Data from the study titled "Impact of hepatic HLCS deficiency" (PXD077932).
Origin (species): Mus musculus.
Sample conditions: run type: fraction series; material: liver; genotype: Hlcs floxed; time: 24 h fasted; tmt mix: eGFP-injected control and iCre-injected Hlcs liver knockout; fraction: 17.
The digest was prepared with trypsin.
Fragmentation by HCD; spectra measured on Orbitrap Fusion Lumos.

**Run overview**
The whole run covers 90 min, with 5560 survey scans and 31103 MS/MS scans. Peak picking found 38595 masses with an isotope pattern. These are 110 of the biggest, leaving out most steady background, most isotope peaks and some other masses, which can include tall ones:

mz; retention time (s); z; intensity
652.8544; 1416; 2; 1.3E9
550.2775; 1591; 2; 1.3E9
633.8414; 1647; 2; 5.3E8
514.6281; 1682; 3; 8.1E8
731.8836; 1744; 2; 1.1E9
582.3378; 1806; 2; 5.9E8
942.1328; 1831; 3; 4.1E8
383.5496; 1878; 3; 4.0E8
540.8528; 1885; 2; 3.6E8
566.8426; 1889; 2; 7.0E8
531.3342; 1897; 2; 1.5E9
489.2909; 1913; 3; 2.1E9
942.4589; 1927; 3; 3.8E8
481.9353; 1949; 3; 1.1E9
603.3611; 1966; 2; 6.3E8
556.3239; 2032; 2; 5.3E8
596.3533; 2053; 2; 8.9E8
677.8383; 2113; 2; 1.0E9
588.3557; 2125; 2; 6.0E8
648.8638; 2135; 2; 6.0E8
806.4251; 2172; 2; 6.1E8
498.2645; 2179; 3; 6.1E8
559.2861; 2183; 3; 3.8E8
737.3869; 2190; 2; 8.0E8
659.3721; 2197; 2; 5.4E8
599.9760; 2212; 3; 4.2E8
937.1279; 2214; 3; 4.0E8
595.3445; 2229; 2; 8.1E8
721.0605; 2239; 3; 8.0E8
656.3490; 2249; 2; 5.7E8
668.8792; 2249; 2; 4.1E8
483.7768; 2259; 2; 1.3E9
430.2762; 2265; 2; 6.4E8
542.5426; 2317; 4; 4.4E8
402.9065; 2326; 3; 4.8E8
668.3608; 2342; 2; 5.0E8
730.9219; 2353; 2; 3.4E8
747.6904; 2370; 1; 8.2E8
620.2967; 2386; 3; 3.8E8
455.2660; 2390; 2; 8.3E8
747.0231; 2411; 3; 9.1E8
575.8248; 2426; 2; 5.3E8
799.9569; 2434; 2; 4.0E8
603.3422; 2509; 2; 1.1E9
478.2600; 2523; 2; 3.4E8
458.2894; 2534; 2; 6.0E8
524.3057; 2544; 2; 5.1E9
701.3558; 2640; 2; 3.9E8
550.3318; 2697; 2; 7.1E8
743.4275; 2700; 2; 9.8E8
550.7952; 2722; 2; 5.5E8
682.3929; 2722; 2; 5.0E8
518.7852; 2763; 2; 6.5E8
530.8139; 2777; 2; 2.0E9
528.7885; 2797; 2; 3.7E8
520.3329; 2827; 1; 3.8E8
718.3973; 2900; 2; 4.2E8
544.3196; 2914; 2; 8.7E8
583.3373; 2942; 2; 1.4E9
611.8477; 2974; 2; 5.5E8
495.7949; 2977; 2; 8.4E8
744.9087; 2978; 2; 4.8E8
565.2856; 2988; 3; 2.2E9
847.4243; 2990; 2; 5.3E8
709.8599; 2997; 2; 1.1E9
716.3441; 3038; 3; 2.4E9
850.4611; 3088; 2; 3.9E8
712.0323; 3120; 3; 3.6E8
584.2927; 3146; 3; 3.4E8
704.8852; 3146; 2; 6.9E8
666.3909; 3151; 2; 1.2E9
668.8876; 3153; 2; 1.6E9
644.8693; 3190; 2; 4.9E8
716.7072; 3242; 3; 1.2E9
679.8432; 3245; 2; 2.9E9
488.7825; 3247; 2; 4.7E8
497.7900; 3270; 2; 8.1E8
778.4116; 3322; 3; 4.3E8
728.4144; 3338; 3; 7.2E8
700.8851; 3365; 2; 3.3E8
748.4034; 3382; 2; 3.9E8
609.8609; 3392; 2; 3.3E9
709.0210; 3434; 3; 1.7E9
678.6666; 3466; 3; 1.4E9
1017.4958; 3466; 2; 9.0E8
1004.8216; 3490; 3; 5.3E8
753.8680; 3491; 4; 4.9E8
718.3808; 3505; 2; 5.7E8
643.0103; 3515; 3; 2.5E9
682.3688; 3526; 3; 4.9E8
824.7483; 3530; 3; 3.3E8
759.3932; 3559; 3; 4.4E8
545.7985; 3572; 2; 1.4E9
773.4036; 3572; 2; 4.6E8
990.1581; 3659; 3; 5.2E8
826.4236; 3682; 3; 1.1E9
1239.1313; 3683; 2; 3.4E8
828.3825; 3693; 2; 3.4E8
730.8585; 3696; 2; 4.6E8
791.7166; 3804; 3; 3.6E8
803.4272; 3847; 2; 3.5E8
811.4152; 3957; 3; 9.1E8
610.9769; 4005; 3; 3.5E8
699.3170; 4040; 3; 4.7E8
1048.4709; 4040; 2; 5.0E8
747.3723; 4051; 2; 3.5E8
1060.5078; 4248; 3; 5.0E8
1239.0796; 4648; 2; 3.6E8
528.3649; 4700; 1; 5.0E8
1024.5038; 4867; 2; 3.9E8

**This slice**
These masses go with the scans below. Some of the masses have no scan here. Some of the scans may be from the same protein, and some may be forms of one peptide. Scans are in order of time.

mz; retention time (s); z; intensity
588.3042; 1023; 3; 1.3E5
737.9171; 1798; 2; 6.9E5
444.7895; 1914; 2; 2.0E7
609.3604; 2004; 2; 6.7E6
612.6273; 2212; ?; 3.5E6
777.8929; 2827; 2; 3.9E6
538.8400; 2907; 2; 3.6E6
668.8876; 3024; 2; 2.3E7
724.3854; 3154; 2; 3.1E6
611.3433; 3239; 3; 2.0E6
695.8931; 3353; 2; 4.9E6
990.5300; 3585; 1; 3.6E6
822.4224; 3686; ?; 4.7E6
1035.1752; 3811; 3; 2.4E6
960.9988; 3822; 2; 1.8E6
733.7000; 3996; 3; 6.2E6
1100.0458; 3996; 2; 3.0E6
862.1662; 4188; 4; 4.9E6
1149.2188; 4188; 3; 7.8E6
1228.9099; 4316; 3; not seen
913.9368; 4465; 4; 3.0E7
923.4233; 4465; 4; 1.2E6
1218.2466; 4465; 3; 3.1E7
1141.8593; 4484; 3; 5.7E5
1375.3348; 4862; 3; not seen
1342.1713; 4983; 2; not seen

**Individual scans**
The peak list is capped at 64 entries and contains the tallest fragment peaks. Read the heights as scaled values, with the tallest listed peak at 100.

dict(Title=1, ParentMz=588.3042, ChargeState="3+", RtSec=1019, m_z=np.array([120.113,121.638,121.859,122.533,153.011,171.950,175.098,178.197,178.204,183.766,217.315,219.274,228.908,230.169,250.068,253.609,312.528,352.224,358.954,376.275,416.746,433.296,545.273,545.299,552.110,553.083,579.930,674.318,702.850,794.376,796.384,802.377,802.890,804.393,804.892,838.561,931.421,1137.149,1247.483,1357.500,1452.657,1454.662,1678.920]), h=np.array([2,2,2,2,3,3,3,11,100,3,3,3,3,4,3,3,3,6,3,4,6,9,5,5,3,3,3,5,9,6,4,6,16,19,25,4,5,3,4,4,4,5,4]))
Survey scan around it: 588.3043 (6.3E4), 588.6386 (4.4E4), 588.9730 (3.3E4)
What each peak is:
  376.28 y1 +K(tmt)
  433.30 y2 +G
  352.22 y4++ +NR
  416.75 y5++ +E
  545.30 y7++ +QE
  702.85 y10++ +GEE
  545.27 b3 +(tmt)-EGE
  674.32 b4 +E
  802.38 b5 +Q
  931.42 b6 +E
  230.17 tag ion
Ranked matches:
- (tmt)-EGEEQEENRGK(tmt) (99%)

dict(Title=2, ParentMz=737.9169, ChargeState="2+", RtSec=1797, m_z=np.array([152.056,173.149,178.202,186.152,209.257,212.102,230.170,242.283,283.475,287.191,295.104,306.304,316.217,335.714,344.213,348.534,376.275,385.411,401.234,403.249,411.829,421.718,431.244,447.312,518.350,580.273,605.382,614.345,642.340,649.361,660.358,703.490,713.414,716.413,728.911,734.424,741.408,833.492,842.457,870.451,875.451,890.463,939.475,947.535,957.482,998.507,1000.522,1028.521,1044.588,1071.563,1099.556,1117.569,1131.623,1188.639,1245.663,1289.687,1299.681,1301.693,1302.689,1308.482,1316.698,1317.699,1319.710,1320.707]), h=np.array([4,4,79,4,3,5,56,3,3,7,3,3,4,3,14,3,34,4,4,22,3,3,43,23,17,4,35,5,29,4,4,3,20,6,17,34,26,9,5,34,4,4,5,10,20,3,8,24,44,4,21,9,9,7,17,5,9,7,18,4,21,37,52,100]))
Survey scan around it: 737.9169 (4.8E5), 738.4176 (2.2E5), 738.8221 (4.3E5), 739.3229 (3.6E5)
What each peak is:
  376.28 y1 +K(tmt)
  447.31 y2 +A
  518.35 y3 +A
  605.38 y4 +S
  734.42 y5 +E
  833.49 y6 +V
  947.54 y7 +N
  1044.59 y8 +P
  1131.62 y9 +S
  1188.64 y10 +G
  287.19 b1 +(tmt)-G
  344.21 b2 +G
  431.24 b3 +S
  642.34 b5 +PN
  741.41 b6 +V
  870.45 b7 +E
  957.48 b8 +S
  1028.52 b9 +A
  1099.56 b10 +A
  716.41 y5-H2O
  939.48 b8-H2O
  316.22 a2
  403.25 a3
  614.35 a5
  713.41 a6
  842.46 a7
  1000.52 a9
  1071.56 a10
  728.91 precursor-H2O++
  212.10 internal PN
  230.17 tag ion
Ranked matches:
- (tmt)-GGSPNVESAAK(tmt) (99%)

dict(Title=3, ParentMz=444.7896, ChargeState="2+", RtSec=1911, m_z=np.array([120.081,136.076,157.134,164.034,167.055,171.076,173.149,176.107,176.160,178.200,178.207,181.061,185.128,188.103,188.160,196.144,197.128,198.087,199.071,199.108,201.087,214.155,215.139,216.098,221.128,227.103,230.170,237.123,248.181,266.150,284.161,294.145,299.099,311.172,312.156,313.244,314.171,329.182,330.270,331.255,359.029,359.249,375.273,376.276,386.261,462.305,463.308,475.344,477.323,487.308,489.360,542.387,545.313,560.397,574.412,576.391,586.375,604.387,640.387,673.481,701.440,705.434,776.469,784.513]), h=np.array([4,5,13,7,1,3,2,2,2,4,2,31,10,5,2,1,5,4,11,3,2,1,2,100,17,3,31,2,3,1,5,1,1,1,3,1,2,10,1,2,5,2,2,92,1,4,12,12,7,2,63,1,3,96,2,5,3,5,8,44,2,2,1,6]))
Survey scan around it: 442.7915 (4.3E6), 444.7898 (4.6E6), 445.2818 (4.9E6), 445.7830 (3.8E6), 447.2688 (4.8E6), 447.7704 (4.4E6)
What each peak is:
  376.28 y1 +K(tmt)
  489.36 y2 +L
  560.40 y3 +A
  215.14 b2 +TL
  329.18 b4 +GG
  359.25 y1-NH3
  542.39 y3-H2O
  197.13 b2-H2O
  311.17 b4-H2O
  230.17 tag ion
Ranked matches:
- TLGGALK(tmt) (85%)

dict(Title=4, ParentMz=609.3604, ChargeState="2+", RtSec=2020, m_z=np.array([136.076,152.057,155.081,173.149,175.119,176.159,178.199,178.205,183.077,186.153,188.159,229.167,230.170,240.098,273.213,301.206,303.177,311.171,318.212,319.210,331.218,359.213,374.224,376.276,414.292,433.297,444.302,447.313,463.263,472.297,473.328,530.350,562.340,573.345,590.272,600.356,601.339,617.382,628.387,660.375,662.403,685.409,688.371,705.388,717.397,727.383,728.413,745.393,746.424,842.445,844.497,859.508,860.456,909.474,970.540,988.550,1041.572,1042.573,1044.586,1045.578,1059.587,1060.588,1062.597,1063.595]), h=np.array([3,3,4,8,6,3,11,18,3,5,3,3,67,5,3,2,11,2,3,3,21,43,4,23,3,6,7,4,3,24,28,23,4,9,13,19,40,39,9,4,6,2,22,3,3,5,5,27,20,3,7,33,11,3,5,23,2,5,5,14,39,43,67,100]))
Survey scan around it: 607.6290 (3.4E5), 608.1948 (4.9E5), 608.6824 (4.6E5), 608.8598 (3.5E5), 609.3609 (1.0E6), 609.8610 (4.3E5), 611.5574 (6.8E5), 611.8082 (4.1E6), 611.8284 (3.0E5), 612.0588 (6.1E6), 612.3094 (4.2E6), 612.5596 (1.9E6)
What each peak is:
  376.28 y1 +K(tmt)
  473.33 y2 +P
  530.35 y3 +G
  617.38 y4 +S
  746.42 y5 +E
  859.51 y6 +L
  359.21 b1 +(tmt)-E
  472.30 b2 +L
  601.34 b3 +E
  688.37 b4 +S
  745.39 b5 +G
  842.45 b6 +P
  728.41 y5-H2O
  727.38 b5-H2O
  331.22 a1
  444.30 a2
  573.35 a3
  660.38 a4
  717.40 a5
  600.36 precursor-H2O++
  155.08 internal GP
  230.17 tag ion
Ranked matches:
- (tmt)-ELESGPK(tmt) (99%)

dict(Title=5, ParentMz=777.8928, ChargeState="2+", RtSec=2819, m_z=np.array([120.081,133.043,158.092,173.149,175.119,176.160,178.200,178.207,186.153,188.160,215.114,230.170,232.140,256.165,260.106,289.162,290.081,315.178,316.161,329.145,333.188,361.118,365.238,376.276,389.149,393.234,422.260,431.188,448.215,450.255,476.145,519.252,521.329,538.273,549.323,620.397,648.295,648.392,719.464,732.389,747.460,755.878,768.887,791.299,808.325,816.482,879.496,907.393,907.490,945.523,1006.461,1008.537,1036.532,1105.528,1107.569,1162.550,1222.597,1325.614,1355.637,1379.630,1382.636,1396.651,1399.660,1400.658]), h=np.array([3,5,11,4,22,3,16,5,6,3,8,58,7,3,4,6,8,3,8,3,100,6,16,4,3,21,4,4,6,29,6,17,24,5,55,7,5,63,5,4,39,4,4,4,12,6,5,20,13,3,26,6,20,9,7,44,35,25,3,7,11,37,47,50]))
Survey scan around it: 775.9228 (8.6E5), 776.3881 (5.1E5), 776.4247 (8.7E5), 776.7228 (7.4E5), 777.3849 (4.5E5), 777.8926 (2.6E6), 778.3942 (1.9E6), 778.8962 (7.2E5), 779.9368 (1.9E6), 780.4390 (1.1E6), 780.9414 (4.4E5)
What each peak is:
  175.12 y1 +R
  232.14 y2 +G
  333.19 y3 +T
  448.22 y4 +D
  519.25 y5 +A
  648.30 y6 +E
  808.33 y7 +C(cam)
  907.39 y8 +V
  1006.46 y9 +V
  1105.53 y10 +V
  1162.55 y11 +G
  393.23 b1 +(tmt)-Y
  450.26 b2 +G
  549.32 b3 +V
  648.39 b4 +V
  747.46 b5 +V
  907.49 b6 +C(cam)
  1036.53 b7 +E
  1107.57 b8 +A
  1222.60 b9 +D
  158.09 y1-NH3
  215.11 y2-NH3
  315.18 y3-H2O
  316.16 y3-NH3
  431.19 y4-NH3
  791.30 y7-NH3
  365.24 a1
  422.26 a2
  521.33 a3
  620.40 a4
  719.46 a5
  879.50 a6
  1008.54 a7
  768.89 precursor-H2O++
  256.17 internal GVV
  260.11 internal VC(cam)
  290.08 internal C(cam)E
  361.12 internal C(cam)EA
  389.15 internal VC(cam)E
  476.15 internal C(cam)EAD
  133.04 immonium C(cam)
  230.17 tag ion
Ranked matches:
- (tmt)-YGVVVC(cam)EADTGR (99%)

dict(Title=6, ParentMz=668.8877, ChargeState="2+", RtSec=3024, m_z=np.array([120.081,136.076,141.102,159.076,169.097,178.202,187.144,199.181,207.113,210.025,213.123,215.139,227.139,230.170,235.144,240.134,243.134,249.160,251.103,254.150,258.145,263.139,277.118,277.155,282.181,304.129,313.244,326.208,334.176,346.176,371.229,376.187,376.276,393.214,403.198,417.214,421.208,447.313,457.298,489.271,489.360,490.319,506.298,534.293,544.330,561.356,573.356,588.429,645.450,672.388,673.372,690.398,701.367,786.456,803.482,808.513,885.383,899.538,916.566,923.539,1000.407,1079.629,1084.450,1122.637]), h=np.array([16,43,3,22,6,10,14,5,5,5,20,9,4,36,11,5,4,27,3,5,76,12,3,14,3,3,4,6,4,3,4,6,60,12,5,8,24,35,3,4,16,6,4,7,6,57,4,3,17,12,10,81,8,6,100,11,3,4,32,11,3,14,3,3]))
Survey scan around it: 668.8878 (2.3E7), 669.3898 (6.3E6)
What each peak is:
  376.28 y1 +K(tmt)
  447.31 y2 +A
  561.36 y3 +N
  690.40 y4 +E
  803.48 y5 +I
  916.57 y6 +I
  1079.63 y7 +Y
  159.08 b2 +SA
  258.15 b3 +V
  421.21 b4 +Y
  534.29 b5 +I
  544.33 y3-NH3
  672.39 y4-H2O
  673.37 y4-NH3
  786.46 y5-NH3
  899.54 y6-NH3
  240.13 b3-H2O
  403.20 b4-H2O
  393.21 a4
  506.30 a5
  215.14 internal IE-CO
  235.14 internal VY-CO
  243.13 internal IE
  249.16 internal YI-CO
  263.14 internal VY
  277.16 internal YI
  334.18 internal AVY
  136.08 immonium Y
  230.17 tag ion
Ranked matches:
- SAVYIIENAK(tmt) (99%)

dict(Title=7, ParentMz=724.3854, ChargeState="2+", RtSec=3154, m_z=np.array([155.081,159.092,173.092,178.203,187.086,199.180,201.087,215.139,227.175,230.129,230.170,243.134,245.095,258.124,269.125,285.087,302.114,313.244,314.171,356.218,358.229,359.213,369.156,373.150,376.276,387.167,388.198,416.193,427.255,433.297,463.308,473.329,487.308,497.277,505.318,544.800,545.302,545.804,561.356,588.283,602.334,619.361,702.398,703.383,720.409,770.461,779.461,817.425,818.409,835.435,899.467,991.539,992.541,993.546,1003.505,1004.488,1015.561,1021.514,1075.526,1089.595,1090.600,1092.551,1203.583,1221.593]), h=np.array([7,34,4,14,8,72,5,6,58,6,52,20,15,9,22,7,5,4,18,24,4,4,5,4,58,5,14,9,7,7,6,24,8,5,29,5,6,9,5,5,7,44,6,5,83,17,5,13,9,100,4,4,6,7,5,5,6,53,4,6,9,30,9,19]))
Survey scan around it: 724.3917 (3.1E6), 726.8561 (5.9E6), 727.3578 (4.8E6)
What each peak is:
  376.28 y1 +K(tmt)
  505.32 y2 +E
  619.36 y3 +N
  720.41 y4 +T
  835.44 y5 +D
  1021.51 y6 +W
  1092.55 y7 +A
  1221.59 y8 +E
  227.18 b2 +IL
  356.22 b3 +E
  427.26 b4 +A
  487.31 y2-H2O
  602.33 y3-NH3
  702.40 y4-H2O
  703.38 y4-NH3
  817.43 y5-H2O
  818.41 y5-NH3
  1003.51 y6-H2O
  1004.49 y6-NH3
  1075.53 y7-NH3
  1203.58 y8-H2O
  199.18 a2
  173.09 internal EA-CO
  201.09 internal EA
  215.14 internal LE-CO
  230.13 internal AW-CO
  243.13 internal LE
  258.12 internal AW
  302.11 internal WD
  314.17 internal LEA
  369.16 internal EAW-H2O
  373.15 internal AWD
  387.17 internal EAW
  159.09 immonium W
  230.17 tag ion
Ranked matches:
- ILEAWDTNEK(tmt) (99%)

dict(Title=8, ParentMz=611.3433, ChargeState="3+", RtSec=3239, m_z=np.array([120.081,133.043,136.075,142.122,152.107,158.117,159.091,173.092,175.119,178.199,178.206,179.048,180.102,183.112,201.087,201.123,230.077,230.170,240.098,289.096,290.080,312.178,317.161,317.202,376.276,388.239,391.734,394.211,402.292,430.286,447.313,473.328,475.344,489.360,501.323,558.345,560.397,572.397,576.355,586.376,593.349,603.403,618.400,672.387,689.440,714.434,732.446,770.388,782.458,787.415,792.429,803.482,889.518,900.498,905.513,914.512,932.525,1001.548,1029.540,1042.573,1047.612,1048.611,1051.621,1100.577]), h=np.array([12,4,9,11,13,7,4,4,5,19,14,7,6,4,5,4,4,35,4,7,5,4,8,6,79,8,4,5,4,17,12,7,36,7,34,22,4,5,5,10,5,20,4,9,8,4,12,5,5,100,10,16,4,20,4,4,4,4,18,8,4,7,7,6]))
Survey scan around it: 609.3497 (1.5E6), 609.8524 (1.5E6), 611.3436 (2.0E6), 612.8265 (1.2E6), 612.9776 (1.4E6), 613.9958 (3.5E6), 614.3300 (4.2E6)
What each peak is:
  376.28 y1 +K(tmt)
  475.34 y2 +V
  603.40 y3 +Q
  732.45 y4 +E
  803.48 y5 +A
  932.53 y6 +E
  317.20 b1 +(tmt)-S
  430.29 b2 +L
  558.35 b3 +Q
  672.39 b4 +N
  787.42 b5 +D
  900.50 b6 +L
  1029.54 b7 +E
  1100.58 b8 +A
  586.38 y3-NH3
  714.43 y4-H2O
  914.51 y6-H2O
  770.39 b5-NH3
  402.29 a2
  1001.55 a7
  173.09 internal EA-CO
  201.09 internal EA
  230.08 internal ND
  230.17 tag ion
Ranked matches:
- (tmt)-SLQNDLEAEQVK(tmt) (99%)

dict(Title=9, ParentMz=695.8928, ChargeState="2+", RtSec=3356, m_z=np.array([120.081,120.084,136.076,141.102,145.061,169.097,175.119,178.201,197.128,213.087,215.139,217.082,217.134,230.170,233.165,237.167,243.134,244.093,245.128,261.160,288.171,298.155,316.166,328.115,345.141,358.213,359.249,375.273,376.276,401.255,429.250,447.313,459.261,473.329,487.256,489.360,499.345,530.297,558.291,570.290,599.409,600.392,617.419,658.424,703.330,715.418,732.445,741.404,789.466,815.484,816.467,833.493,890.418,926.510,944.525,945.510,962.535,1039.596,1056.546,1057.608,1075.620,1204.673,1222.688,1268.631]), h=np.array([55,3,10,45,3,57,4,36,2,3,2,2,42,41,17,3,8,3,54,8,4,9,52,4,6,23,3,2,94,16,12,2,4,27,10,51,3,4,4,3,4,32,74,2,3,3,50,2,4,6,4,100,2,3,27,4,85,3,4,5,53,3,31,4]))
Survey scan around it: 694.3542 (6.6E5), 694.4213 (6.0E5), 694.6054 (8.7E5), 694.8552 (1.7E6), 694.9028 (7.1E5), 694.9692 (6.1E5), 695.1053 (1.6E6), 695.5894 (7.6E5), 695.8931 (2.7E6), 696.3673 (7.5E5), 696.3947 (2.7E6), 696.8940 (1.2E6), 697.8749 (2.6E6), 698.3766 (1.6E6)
What each peak is:
  376.28 y1 +K(tmt)
  489.36 y2 +L
  617.42 y3 +Q
  732.45 y4 +D
  833.49 y5 +T
  962.54 y6 +E
  1075.62 y7 +L
  1222.69 y8 +F
  169.10 b2 +AP
  316.17 b3 +F
  429.25 b4 +L
  558.29 b5 +E
  359.25 y1-NH3
  599.41 y3-H2O
  600.39 y3-NH3
  715.42 y4-NH3
  815.48 y5-H2O
  816.47 y5-NH3
  944.53 y6-H2O
  945.51 y6-NH3
  1057.61 y7-H2O
  1204.67 y8-H2O
  298.16 b3-H2O
  141.10 a2
  288.17 a3
  401.26 a4
  530.30 a5
  215.14 internal LE-CO
  217.08 internal TD
  217.13 internal PF-CO
  233.17 internal FL-CO
  243.13 internal LE
  244.09 internal DQ
  245.13 internal PF
  261.16 internal FL
  345.14 internal TDQ
  358.21 internal PFL
  487.26 internal PFLE
  703.33 internal PFLETD
  120.08 immonium F
  230.17 tag ion
Ranked matches:
- APFLETDQLK(tmt) (99%)

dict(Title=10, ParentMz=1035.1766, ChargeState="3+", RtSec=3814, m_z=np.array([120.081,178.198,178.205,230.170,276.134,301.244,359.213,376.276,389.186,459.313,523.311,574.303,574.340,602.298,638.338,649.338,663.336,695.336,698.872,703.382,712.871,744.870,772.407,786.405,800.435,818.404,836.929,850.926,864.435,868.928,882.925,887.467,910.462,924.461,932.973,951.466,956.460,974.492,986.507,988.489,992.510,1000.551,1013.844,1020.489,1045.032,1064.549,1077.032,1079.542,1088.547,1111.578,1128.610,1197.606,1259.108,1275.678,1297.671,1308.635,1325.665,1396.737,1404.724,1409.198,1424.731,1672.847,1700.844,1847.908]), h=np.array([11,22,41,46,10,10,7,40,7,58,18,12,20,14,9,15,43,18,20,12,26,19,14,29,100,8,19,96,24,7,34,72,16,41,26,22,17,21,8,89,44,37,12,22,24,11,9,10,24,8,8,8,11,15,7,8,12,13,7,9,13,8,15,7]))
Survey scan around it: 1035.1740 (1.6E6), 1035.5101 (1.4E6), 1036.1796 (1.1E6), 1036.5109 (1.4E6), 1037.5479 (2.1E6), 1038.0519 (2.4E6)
What each peak is:
  376.28 y1 +K(tmt)
  523.31 y2 +M(ox)
  638.34 y3 +D
  864.44 y5 +PE
  951.47 y6 +S
  1064.55 y7 +L
  359.21 b1 +(tmt)-E
  602.30 b3 +NE
  695.34 b9++
  744.87 b10++ +V
  818.40 b11++ +F
  882.93 b12++ +E
  956.46 b13++ +F
  1020.49 b14++ +Q
  1077.03 b15++ +L
  459.31 y2-CH4SO
  574.34 y3-CH4SO
  703.38 y4-CH4SO
  800.44 y5-CH4SO
  887.47 y6-CH4SO
  1000.55 y7-CH4SO
  1128.61 y8-CH4SO
  1275.68 y9-CH4SO
  1404.72 y10-CH4SO
  1197.61 b8-CH4SO
  1325.67 b9-CH4SO
  1424.73 b10-CH4SO
  1700.84 b12-CH4SO
  1847.91 b13-CH4SO
  574.30 a3
  1013.84 precursor-CH4SO+++
  120.08 immonium F
  230.17 tag ion
Ranked matches:
- (tmt)-ENEM(ox)RENLQVFEFQLSPEDM(ox)K(tmt) (99%)

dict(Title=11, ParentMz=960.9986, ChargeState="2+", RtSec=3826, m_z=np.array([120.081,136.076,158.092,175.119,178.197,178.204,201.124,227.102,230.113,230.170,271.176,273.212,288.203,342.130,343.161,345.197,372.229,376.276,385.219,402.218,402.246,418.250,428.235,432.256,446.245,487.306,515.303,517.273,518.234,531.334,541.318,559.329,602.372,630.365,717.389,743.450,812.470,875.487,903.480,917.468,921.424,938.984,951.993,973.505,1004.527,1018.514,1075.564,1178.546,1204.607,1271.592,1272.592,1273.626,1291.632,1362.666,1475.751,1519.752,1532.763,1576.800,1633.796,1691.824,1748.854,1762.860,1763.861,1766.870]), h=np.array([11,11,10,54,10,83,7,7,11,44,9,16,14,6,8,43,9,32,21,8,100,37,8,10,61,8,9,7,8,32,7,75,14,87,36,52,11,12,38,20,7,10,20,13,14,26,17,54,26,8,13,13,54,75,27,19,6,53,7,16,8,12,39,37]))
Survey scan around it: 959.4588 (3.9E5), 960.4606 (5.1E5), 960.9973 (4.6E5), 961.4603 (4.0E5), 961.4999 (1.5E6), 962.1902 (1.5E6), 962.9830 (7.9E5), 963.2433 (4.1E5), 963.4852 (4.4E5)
What each peak is:
  175.12 y1 +R
  288.20 y2 +L
  402.25 y3 +N
  517.27 y4 +D
  717.39 y6 +SI
  917.47 y8 +AE
  1018.51 y9 +T
  1178.55 y10 +C(cam)
  1362.67 y12 +AL
  1475.75 y13 +I
  1576.80 y14 +T
  345.20 b1 +(tmt)-D
  446.25 b2 +T
  559.33 b3 +I
  630.37 b4 +A
  743.45 b5 +L
  903.48 b6 +C(cam)
  1004.53 b7 +T
  1075.56 b8 +A
  1204.61 b9 +E
  1291.63 b10 +S
  1519.75 b12 +ID
  1633.80 b13 +N
  158.09 y1-NH3
  271.18 y2-NH3
  385.22 y3-NH3
  428.24 b2-H2O
  541.32 b3-H2O
  1273.63 b10-H2O
  418.25 a2
  531.33 a3
  602.37 a4
  875.49 a6
  951.99 precursor-H2O++
  201.12 internal SI
  343.16 internal IDN
  230.17 tag ion
Ranked matches:
- (tmt)-DTIALC(cam)TAESIDNLR (99%)

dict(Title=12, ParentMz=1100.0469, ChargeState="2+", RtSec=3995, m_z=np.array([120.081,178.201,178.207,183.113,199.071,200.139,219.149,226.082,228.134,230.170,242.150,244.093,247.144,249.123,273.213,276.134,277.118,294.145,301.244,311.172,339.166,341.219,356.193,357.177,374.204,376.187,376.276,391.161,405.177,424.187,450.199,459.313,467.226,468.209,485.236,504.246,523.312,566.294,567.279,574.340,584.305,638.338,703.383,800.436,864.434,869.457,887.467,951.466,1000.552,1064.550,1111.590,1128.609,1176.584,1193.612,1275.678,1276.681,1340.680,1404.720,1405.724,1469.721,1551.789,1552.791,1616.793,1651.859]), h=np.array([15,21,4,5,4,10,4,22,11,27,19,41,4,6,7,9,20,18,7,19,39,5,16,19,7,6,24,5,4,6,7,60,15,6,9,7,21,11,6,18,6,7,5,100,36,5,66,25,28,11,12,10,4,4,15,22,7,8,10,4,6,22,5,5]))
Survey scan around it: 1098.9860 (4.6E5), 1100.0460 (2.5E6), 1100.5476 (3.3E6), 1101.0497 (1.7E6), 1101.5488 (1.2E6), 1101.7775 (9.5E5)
Relative to scan 10, this peptide measures about 904.43 Da lighter. The peaks in common include that scan's y1, y2, y3, y5, y6 and y7.
What each peak is:
  376.28 y1 +K(tmt)
  523.31 y2 +M(ox)
  638.34 y3 +D
  864.43 y5 +PE
  951.47 y6 +S
  1064.55 y7 +L
  244.09 b2 +EN
  357.18 b3 +L
  485.24 b4 +Q
  584.31 b5 +V
  459.31 y2-CH4SO
  574.34 y3-CH4SO
  703.38 y4-CH4SO
  800.44 y5-CH4SO
  887.47 y6-CH4SO
  1000.55 y7-CH4SO
  1128.61 y8-CH4SO
  1275.68 y9-CH4SO
  1404.72 y10-CH4SO
  1551.79 y11-CH4SO
  226.08 b2-H2O
  339.17 b3-H2O
  467.23 b4-H2O
  468.21 b4-NH3
  566.29 b5-H2O
  567.28 b5-NH3
  341.22 internal LQV
  356.19 internal NLQ
  376.19 internal VFE
  405.18 internal EFQ
  424.19 internal FEF
  504.25 internal QVFE
  120.08 immonium F
  230.17 tag ion
  1276.68 y9-CH4SO 13C
  1405.72 y10-CH4SO 13C
Ranked matches:
- ENLQVFEFQLSPEDM(ox)K(tmt) (99%)

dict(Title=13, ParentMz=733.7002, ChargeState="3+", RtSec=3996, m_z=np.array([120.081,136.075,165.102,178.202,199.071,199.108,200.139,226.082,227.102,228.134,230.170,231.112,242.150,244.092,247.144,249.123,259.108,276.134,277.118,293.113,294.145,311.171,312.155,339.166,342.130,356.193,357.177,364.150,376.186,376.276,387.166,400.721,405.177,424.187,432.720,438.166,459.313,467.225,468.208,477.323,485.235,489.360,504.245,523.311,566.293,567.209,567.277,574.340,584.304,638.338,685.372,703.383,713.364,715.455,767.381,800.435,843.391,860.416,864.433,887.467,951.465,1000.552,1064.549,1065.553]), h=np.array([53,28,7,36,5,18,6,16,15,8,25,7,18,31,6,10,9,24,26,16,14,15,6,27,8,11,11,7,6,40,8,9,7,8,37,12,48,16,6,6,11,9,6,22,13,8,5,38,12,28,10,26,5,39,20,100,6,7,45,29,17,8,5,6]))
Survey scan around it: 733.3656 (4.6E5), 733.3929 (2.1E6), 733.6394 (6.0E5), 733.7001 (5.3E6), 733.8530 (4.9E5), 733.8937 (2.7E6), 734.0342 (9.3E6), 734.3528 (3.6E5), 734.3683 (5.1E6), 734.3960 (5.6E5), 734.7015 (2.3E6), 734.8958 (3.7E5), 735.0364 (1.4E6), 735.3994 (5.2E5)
The same neutral mass as scan 12, at another charge and at about the same time. The peaks in common include that scan's b4, b5, y1, y2, y3, y5, y6 and y7.
What each peak is:
  376.28 y1 +K(tmt)
  523.31 y2 +M(ox)
  638.34 y3 +D
  767.38 y4 +E
  864.43 y5 +P
  432.72 y5++
  951.47 y6 +S
  1064.55 y7 +L
  244.09 b2 +EN
  357.18 b3 +L
  485.24 b4 +Q
  584.30 b5 +V
  860.42 b7 +FE
  459.31 y2-CH4SO
  574.34 y3-CH4SO
  703.38 y4-CH4SO
  800.44 y5-CH4SO
  400.72 y5-CH4SO++
  887.47 y6-CH4SO
  1000.55 y7-CH4SO
  226.08 b2-H2O
  339.17 b3-H2O
  467.23 b4-H2O
  468.21 b4-NH3
  566.29 b5-H2O
  567.28 b5-NH3
  713.36 b6-H2O
  843.39 b7-NH3
  342.13 internal PED
  356.19 internal NLQ
  376.19 internal VFE
  387.17 internal EFQ-H2O
  405.18 internal EFQ
  424.19 internal FEF
  504.25 internal QVFE
  120.08 immonium F
  230.17 tag ion
  1065.55 y7 13C
Ranked matches:
- ENLQVFEFQLSPEDM(ox)K(tmt) (99%)

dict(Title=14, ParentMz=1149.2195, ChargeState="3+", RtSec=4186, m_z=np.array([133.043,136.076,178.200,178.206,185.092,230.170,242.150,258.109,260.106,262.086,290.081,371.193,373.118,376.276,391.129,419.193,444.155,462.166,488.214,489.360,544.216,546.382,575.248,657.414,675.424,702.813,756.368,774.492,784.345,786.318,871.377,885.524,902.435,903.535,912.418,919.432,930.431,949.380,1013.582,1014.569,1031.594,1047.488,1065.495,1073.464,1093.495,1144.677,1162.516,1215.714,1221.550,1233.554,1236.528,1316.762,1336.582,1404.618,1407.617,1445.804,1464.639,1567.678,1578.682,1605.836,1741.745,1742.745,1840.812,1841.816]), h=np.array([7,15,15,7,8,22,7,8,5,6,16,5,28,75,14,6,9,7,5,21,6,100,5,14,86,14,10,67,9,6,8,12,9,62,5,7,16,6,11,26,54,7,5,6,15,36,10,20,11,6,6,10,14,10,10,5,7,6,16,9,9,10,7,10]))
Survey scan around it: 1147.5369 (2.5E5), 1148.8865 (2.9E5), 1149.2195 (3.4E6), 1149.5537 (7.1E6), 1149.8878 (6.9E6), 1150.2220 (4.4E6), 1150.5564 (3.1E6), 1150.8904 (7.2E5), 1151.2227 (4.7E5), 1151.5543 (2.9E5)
What each peak is:
  376.28 y1 +K(tmt)
  489.36 y2 +L
  546.38 y3 +G
  675.42 y4 +E
  774.49 y5 +V
  903.54 y6 +E
  1031.59 y7 +Q
  1144.68 y8 +L
  1215.71 y9 +A
  1316.76 y10 +T
  1445.80 y11 +E
  1605.84 y12 +C(cam)
  930.43 b9
  1093.50 b10 +Y
  1221.55 b11 +Q
  1336.58 b12 +D
  1407.62 b13 +A
  1464.64 b14 +G
  1578.68 b15 +N
  1741.75 b16 +Y
  871.38 b16++
  1840.81 b17 +V
  657.41 y4-H2O
  885.52 y6-H2O
  1013.58 y7-H2O
  1014.57 y7-NH3
  488.21 b5-H2O
  575.25 b6-H2O
  912.42 b9-H2O
  902.44 a9
  1065.50 a10
  185.09 internal SP
  242.15 internal LQ
  258.11 internal QE
  260.11 internal VC(cam)
  262.09 internal C(cam)E-CO
  290.08 internal C(cam)E
  371.19 internal LQE
  373.12 internal C(cam)ET-H2O
  391.13 internal C(cam)ET
  419.19 internal SPSF
  462.17 internal C(cam)ETA
  544.22 internal HYQD
  133.04 immonium C(cam)
  136.08 immonium Y
  230.17 tag ion
  1742.75 b16 13C
  1841.82 b17 13C
Ranked matches:
- SSPSFSSLHYQDAGNYVC(cam)ETALQEVEGLK(tmt) (99%)

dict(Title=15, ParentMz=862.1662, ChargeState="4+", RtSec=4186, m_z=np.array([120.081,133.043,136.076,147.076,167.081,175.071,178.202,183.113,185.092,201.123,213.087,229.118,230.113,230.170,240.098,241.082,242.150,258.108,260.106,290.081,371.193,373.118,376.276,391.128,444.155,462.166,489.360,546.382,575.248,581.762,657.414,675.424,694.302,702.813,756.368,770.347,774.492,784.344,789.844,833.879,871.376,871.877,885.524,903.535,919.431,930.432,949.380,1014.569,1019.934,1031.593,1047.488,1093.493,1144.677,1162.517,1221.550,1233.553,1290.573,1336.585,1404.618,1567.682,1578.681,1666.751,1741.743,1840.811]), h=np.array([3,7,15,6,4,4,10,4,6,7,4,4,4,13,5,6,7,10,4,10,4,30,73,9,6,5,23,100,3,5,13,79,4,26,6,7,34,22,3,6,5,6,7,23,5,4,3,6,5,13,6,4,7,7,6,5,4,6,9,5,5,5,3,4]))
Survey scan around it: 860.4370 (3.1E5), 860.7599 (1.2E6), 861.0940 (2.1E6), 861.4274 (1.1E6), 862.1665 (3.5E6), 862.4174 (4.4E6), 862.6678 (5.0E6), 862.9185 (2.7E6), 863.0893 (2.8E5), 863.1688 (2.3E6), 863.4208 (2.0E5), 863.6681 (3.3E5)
Same neutral mass as scan 14, at another charge and at about the same time. Recurring here: scan 14's y1, y2, y3, y4, y5, y6, y7 and y8.
What each peak is:
  376.28 y1 +K(tmt)
  489.36 y2 +L
  546.38 y3 +G
  675.42 y4 +E
  774.49 y5 +V
  903.54 y6 +E
  1031.59 y7 +Q
  1144.68 y8 +L
  175.07 b2 +SS
  930.43 b9
  1093.49 b10 +Y
  1221.55 b11 +Q
  1336.59 b12 +D
  1578.68 b15 +AGN
  789.84 b15++
  1741.74 b16 +Y
  871.38 b16++
  1840.81 b17 +V
  657.41 y4-H2O
  885.52 y6-H2O
  1014.57 y7-NH3
  575.25 b6-H2O
  147.08 a2
  167.08 internal SP-H2O
  183.11 internal SL-H2O
  185.09 internal SP
  201.12 internal SL
  229.12 internal EV
  230.11 internal QE-CO
  240.10 internal QE-H2O
  242.15 internal LQ
  258.11 internal QE
  260.11 internal VC(cam)
  290.08 internal C(cam)E
  371.19 internal LQE
  373.12 internal C(cam)ET-H2O
  391.13 internal C(cam)ET
  462.17 internal C(cam)ETA
  120.08 immonium F
  133.04 immonium C(cam)
  136.08 immonium Y
  230.17 tag ion
  871.88 b16++ 13C
Ranked matches:
- SSPSFSSLHYQDAGNYVC(cam)ETALQEVEGLK(tmt) (99%)

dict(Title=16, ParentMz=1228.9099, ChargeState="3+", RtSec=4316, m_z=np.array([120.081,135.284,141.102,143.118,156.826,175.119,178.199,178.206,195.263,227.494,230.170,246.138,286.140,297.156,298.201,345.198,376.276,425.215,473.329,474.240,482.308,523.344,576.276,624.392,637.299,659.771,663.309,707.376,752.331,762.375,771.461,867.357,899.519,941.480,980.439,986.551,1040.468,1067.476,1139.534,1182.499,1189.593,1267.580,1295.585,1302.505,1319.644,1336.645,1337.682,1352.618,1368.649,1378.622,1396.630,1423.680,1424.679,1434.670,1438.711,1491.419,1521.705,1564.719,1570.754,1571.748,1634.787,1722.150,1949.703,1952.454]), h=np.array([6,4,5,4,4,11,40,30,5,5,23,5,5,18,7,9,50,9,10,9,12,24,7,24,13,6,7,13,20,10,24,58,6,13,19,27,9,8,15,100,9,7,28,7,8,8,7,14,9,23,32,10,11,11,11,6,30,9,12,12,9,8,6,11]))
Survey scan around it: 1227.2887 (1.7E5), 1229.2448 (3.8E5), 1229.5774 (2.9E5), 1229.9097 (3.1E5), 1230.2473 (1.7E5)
What each peak is:
  376.28 y1 +K(tmt)
  523.34 y2 +F
  624.39 y3 +T
  771.46 y4 +F
  899.52 y5 +Q
  986.55 y6 +S
  1319.64 y8 +W(diox)D
  1434.67 y9 +D
  1521.71 y10 +S
  1634.79 y11 +L
  345.20 b1 +(tmt)-D
  474.24 b2 +E
  637.30 b3 +Y
  752.33 b4 +D
  867.36 b5 +D
  980.44 b6 +L
  1067.48 b7 +S
  1182.50 b8 +D
  1295.59 b9 +L
  1396.63 b10 +T
  1564.72 b12 +PA
  1378.62 b10-H2O
  297.16 internal PAQ
  425.22 internal PAQQ
  120.08 immonium F
  230.17 tag ion
Ranked matches:
- (tmt)-DEYDDLSDLTPAQQETLSDW(diox)DSQFTFK(tmt) (90%)

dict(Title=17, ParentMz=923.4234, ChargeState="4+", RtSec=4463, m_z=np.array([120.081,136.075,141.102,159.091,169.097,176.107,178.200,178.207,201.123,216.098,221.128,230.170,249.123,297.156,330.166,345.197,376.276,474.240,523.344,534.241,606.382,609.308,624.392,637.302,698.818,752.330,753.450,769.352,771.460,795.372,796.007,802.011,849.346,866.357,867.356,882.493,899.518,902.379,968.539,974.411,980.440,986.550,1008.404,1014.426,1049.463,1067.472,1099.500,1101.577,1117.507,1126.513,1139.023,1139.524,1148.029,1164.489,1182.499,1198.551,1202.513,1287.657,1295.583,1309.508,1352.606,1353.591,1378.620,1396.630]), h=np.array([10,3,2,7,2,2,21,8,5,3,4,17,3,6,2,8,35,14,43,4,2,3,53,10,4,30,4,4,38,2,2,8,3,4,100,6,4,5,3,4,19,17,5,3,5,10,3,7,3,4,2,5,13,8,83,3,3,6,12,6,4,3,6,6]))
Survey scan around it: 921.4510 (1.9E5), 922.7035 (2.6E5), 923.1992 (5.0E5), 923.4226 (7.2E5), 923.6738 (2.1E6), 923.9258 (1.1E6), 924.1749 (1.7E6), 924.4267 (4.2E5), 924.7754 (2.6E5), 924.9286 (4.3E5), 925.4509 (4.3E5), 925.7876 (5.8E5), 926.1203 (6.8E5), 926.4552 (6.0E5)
Relative to scan 16, this peptide measures about 5.96 Da heavier. Shared peaks include scan 16's b9, b10, y1, y2, y3, y4, y5 and y6.
What each peak is:
  376.28 y1 +K(tmt)
  523.34 y2 +F
  624.39 y3 +T
  771.46 y4 +F
  899.52 y5 +Q
  986.55 y6 +S
  1101.58 y7 +D
  1287.66 y8 +W
  1099.50 y16++
  1148.03 y17++ +P
  1198.55 y18++ +T
  345.20 b1 +(tmt)-D
  474.24 b2 +E
  637.30 b3 +Y
  752.33 b4 +D
  867.36 b5 +D
  980.44 b6 +L
  1067.47 b7 +S
  1182.50 b8 +D
  1295.58 b9 +L
  1396.63 b10 +T
  606.38 y3-H2O
  753.45 y4-H2O
  882.49 y5-NH3
  968.54 y6-H2O
  1139.02 y17-H2O++
  849.35 b5-H2O
  1049.46 b7-H2O
  1164.49 b8-H2O
  1378.62 b10-H2O
  609.31 a3
  141.10 internal PA-CO
  169.10 internal PA
  201.12 internal LS
  216.10 internal SQ
  221.13 internal FT-CO
  249.12 internal FT
  297.16 internal PAQ
  330.17 internal DLT
  120.08 immonium F
  136.08 immonium Y
  159.09 immonium W
  230.17 tag ion
  1139.52 y17-H2O++ 13C
Ranked matches:
- (tmt)-DEYDDLSDLTPAQQETLSDWDSQFTFK(tmt) with a calcium ion in place of two protons (+37.947 Da) (unlocalised) (90%)

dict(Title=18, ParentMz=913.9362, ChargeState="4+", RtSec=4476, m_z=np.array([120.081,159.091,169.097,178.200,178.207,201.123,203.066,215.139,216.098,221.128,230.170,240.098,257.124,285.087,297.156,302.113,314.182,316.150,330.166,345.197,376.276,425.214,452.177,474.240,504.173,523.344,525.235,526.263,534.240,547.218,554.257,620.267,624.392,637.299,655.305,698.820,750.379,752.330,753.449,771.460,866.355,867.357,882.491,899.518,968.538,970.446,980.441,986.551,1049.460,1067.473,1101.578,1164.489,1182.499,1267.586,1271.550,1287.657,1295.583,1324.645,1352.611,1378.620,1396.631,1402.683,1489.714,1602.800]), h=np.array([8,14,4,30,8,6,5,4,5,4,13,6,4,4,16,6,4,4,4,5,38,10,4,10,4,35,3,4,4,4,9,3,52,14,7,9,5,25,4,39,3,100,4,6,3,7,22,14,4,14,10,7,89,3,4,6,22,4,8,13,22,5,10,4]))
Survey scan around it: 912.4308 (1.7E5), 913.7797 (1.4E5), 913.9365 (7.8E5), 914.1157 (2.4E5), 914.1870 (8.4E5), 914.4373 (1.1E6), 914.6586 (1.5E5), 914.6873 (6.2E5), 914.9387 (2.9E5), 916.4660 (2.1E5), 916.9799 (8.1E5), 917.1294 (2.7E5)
Relative to scan 16, the neutral mass is about 31.99 Da lighter. Shared peaks include that scan's b9, b10, y1, y2, y3, y4, y5 and y6. Shifted by that mass: scan 16's y8 to 1287.66, y9 to 1402.68, y10 to 1489.71, y11 to 1602.80.
What each peak is:
  376.28 y1 +K(tmt)
  523.34 y2 +F
  624.39 y3 +T
  771.46 y4 +F
  899.52 y5 +Q
  986.55 y6 +S
  1101.58 y7 +D
  1287.66 y8 +W
  1402.68 y9 +D
  1489.71 y10 +S
  1602.80 y11 +L
  345.20 b1 +(tmt)-D
  474.24 b2 +E
  637.30 b3 +Y
  752.33 b4 +D
  867.36 b5 +D
  980.44 b6 +L
  1067.47 b7 +S
  1182.50 b8 +D
  1295.58 b9 +L
  1396.63 b10 +T
  753.45 y4-H2O
  882.49 y5-NH3
  968.54 y6-H2O
  1049.46 b7-H2O
  1164.49 b8-H2O
  1378.62 b10-H2O
  1267.59 a9
  169.10 internal PA
  201.12 internal LS
  203.07 internal SD
  215.14 internal LT
  216.10 internal SQ
  257.12 internal QQ
  297.16 internal PAQ
  302.11 internal DW
  316.15 internal DLS
  330.17 internal DLT
  425.21 internal PAQQ
  504.17 internal SDWD
  554.26 internal PAQQE
  655.31 internal PAQQET
  120.08 immonium F
  159.09 immonium W
  230.17 tag ion
Ranked matches:
- (tmt)-DEYDDLSDLTPAQQETLSDWDSQFTFK(tmt) (99%)

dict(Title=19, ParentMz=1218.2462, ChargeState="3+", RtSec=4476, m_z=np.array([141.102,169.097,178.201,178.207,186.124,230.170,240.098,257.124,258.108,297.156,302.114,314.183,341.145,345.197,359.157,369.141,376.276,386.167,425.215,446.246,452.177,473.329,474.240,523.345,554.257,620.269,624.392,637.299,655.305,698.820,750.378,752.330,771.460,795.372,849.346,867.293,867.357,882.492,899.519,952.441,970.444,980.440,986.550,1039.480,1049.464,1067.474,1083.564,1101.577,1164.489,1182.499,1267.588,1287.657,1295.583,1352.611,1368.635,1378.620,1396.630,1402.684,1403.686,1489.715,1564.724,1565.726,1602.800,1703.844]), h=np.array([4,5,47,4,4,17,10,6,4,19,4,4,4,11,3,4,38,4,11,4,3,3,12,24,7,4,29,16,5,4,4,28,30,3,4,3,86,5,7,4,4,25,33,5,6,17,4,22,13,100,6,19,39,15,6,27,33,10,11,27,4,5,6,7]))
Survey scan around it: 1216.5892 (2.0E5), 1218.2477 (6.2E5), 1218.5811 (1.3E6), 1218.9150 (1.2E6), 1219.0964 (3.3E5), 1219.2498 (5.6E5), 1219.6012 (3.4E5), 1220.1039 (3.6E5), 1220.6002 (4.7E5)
Same neutral mass as scan 18, in a different charge state and at about the same time. Recurring here: scan 18's y4, y5, y6, y7, y8, y9, y10 and y11.
What each peak is:
  376.28 y1 +K(tmt)
  523.35 y2 +F
  624.39 y3 +T
  771.46 y4 +F
  899.52 y5 +Q
  986.55 y6 +S
  1101.58 y7 +D
  1287.66 y8 +W
  1402.68 y9 +D
  1489.72 y10 +S
  1602.80 y11 +L
  1703.84 y12 +T
  345.20 b1 +(tmt)-D
  474.24 b2 +E
  637.30 b3 +Y
  752.33 b4 +D
  867.36 b5 +D
  980.44 b6 +L
  1067.47 b7 +S
  1182.50 b8 +D
  1295.58 b9 +L
  1396.63 b10 +T
  1564.72 b12 +PA
  882.49 y5-NH3
  1083.56 y7-H2O
  849.35 b5-H2O
  1049.46 b7-H2O
  1164.49 b8-H2O
  1378.62 b10-H2O
  446.25 a2
  952.44 a6
  1039.48 a7
  1267.59 a9
  1368.64 a10
  141.10 internal PA-CO
  169.10 internal PA
  240.10 internal QE-H2O
  257.12 internal QQ
  258.11 internal QE
  297.16 internal PAQ
  302.11 internal DW
  341.15 internal QET-H2O
  359.16 internal QET
  386.17 internal QQE
  425.22 internal PAQQ
  554.26 internal PAQQE
  655.31 internal PAQQET
  230.17 tag ion
  1403.69 y9 13C
  1565.73 b12 13C
Ranked matches:
- (tmt)-DEYDDLSDLTPAQQETLSDWDSQFTFK(tmt) (99%)

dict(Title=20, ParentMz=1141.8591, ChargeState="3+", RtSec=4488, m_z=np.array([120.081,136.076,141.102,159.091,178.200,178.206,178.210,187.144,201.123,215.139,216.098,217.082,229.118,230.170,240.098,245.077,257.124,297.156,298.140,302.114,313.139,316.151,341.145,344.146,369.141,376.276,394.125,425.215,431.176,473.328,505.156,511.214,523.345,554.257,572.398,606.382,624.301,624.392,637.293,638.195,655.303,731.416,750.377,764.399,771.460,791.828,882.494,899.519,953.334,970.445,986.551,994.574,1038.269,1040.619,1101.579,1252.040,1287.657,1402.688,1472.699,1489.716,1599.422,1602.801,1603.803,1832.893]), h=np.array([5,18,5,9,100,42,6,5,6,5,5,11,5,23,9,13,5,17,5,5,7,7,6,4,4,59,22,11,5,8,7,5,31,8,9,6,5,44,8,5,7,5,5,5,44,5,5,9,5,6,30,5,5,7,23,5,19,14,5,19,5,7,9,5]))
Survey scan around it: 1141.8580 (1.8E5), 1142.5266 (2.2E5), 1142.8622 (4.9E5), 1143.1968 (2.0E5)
Compared with scan 18, the neutral mass is about 229.16 Da lighter. Recurring here: that scan's y4, y5, y6, y7, y8, y9, y10 and y11. Shifted by that mass: that scan's b2 to 245.08, b5 to 638.20, b8 to 953.33.
What each peak is:
  376.28 y1 +K(tmt)
  523.35 y2 +F
  624.39 y3 +T
  771.46 y4 +F
  899.52 y5 +Q
  986.55 y6 +S
  1101.58 y7 +D
  1287.66 y8 +W
  1402.69 y9 +D
  1489.72 y10 +S
  1602.80 y11 +L
  1832.89 y13 +ET
  245.08 b2 +DE
  638.20 b5 +YDD
  953.33 b8 +LSD
  606.38 y3-H2O
  882.49 y5-NH3
  1472.70 y10-NH3
  505.16 b4-H2O
  217.08 a2
  187.14 internal LT-CO
  201.12 internal LS
  215.14 internal LT
  216.10 internal SQ
  229.12 internal DL
  257.12 internal QQ
  297.16 internal PAQ
  298.14 internal DLS-H2O
  302.11 internal DW
  316.15 internal DLS
  344.15 internal DDL
  394.13 internal YDD
  425.22 internal PAQQ
  431.18 internal DDLS
  554.26 internal PAQQE
  655.30 internal PAQQET
  120.08 immonium F
  136.08 immonium Y
  159.09 immonium W
  230.17 tag ion
  1603.80 y11 13C
Ranked matches:
- DEYDDLSDLTPAQQETLSDWDSQFTFK(tmt) (99%)

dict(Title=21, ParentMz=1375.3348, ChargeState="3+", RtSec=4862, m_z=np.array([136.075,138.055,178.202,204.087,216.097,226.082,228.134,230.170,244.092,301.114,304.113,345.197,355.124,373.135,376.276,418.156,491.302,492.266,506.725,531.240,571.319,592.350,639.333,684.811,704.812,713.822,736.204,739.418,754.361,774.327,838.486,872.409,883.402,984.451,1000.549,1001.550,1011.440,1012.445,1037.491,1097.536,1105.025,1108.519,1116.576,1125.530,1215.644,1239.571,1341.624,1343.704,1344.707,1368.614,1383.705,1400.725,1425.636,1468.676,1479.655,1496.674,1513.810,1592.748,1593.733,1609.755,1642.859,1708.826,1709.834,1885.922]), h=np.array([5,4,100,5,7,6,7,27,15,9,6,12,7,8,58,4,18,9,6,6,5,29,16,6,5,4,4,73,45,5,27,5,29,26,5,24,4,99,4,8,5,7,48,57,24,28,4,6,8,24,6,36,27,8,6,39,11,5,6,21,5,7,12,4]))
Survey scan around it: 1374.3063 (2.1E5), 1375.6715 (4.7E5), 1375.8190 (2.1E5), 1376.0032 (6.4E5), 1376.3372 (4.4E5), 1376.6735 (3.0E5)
What each peak is:
  376.28 y1 +K(tmt)
  491.30 y2 +D
  592.35 y3 +T
  739.42 y4 +F
  838.49 y5 +V
  1001.55 y6 +Y
  1116.58 y7 +D
  1215.64 y8 +V
  1343.70 y9 +Q
  1400.73 y10 +G
  1513.81 y11 +L
  1642.86 y12 +E
  1885.92 y14 +NE
  345.20 b1 +(tmt)-D
  492.27 b2 +F
  639.33 b3 +F
  754.36 b4 +D
  883.40 b5 +E
  1012.45 b6 +E
  1125.53 b7 +I
  1239.57 b8 +N
  1368.61 b9 +E
  1425.64 b10 +G
  1496.67 b11 +A
  1609.76 b12 +L
  1708.83 b13 +V
  1383.71 y10-NH3
  1479.66 b11-NH3
  984.45 a6
  1097.54 a7
  1468.68 a11
  216.10 internal NT
  226.08 internal NE-H2O
  228.13 internal IN
  244.09 internal NE
  301.11 internal NEG
  304.11 internal TSD
  355.12 internal NEE-H2O
  373.14 internal NEE
  418.16 internal NTSD
  136.08 immonium Y
  230.17 tag ion
  1344.71 y9 13C
  1709.83 b13 13C
Ranked matches:
- (tmt)-DFFDEEINEGALVNTSDLNEELGQVDYVFTDK(tmt) (99%)

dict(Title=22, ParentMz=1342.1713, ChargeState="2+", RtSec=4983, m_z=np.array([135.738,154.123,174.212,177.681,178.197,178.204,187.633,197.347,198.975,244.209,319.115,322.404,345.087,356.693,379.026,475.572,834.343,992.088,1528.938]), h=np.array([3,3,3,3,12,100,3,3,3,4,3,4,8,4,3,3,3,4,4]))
What each peak is: none made
Ranked matches: no reliable match

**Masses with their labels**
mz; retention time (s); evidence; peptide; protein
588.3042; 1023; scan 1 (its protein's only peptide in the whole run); (tmt)-EGEEQEENRGK(tmt); Dnmt3a (rests on one peptide)
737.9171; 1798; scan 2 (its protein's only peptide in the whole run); (tmt)-GGSPNVESAAK(tmt); Gnl3 (rests on one peptide)
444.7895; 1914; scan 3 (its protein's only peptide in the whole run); TLGGALK(tmt); Pgghg (rests on one peptide)
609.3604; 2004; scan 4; (tmt)-ELESGPK(tmt); Hcls1
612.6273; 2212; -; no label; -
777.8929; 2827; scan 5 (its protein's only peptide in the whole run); (tmt)-YGVVVC(cam)EADTGR; Gmppb (rests on one peptide)
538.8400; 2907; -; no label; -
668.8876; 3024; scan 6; SAVYIIENAK(tmt); Atp11c
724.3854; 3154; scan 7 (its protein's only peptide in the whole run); ILEAWDTNEK(tmt); Ppp6r3 (rests on one peptide)
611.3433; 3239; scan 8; (tmt)-SLQNDLEAEQVK(tmt); Utrn
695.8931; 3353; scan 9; APFLETDQLK(tmt); Alcam
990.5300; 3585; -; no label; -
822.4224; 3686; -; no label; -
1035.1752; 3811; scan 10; (tmt)-ENEM(ox)RENLQVFEFQLSPEDM(ox)K(tmt); Akr1c12
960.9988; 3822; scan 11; (tmt)-DTIALC(cam)TAESIDNLR; Atp11c
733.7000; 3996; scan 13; ENLQVFEFQLSPEDM(ox)K(tmt); Akr1c12
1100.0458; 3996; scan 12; ENLQVFEFQLSPEDM(ox)K(tmt); Akr1c12
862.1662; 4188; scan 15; SSPSFSSLHYQDAGNYVC(cam)ETALQEVEGLK(tmt); Alcam
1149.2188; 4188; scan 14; SSPSFSSLHYQDAGNYVC(cam)ETALQEVEGLK(tmt); Alcam
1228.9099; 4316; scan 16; (tmt)-DEYDDLSDLTPAQQETLSDW(diox)DSQFTFK(tmt); Pgrmc1
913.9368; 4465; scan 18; (tmt)-DEYDDLSDLTPAQQETLSDWDSQFTFK(tmt); Pgrmc1
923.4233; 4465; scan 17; (tmt)-DEYDDLSDLTPAQQETLSDWDSQFTFK(tmt) with a calcium ion in place of two protons (+37.947 Da) (unlocalised); Pgrmc1
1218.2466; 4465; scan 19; (tmt)-DEYDDLSDLTPAQQETLSDWDSQFTFK(tmt); Pgrmc1
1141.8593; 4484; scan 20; DEYDDLSDLTPAQQETLSDWDSQFTFK(tmt); Pgrmc1
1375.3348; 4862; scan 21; (tmt)-DFFDEEINEGALVNTSDLNEELGQVDYVFTDK(tmt); Atp11c
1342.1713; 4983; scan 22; no label; -

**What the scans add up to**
- Scans 6, 11 and 21: 3 peptides of Phospholipid-transporting ATPase 11C (Atp11c, Q9QZW0). These scans cover residues 123-132, 192-206 and 379-410 of its 1129 residues.
- Scans 9, 14 and 15: 2 peptides of CD166 antigen (Alcam, Q61490). These scans cover residues 143-152 and 375-403 of its 583 residues.
- Scans 10, 12 and 13: 2 peptides of Aldo-keto reductase family 1, member C12 (Akr1c12, Q91X42). These scans cover residues 274-294 of its 323 residues.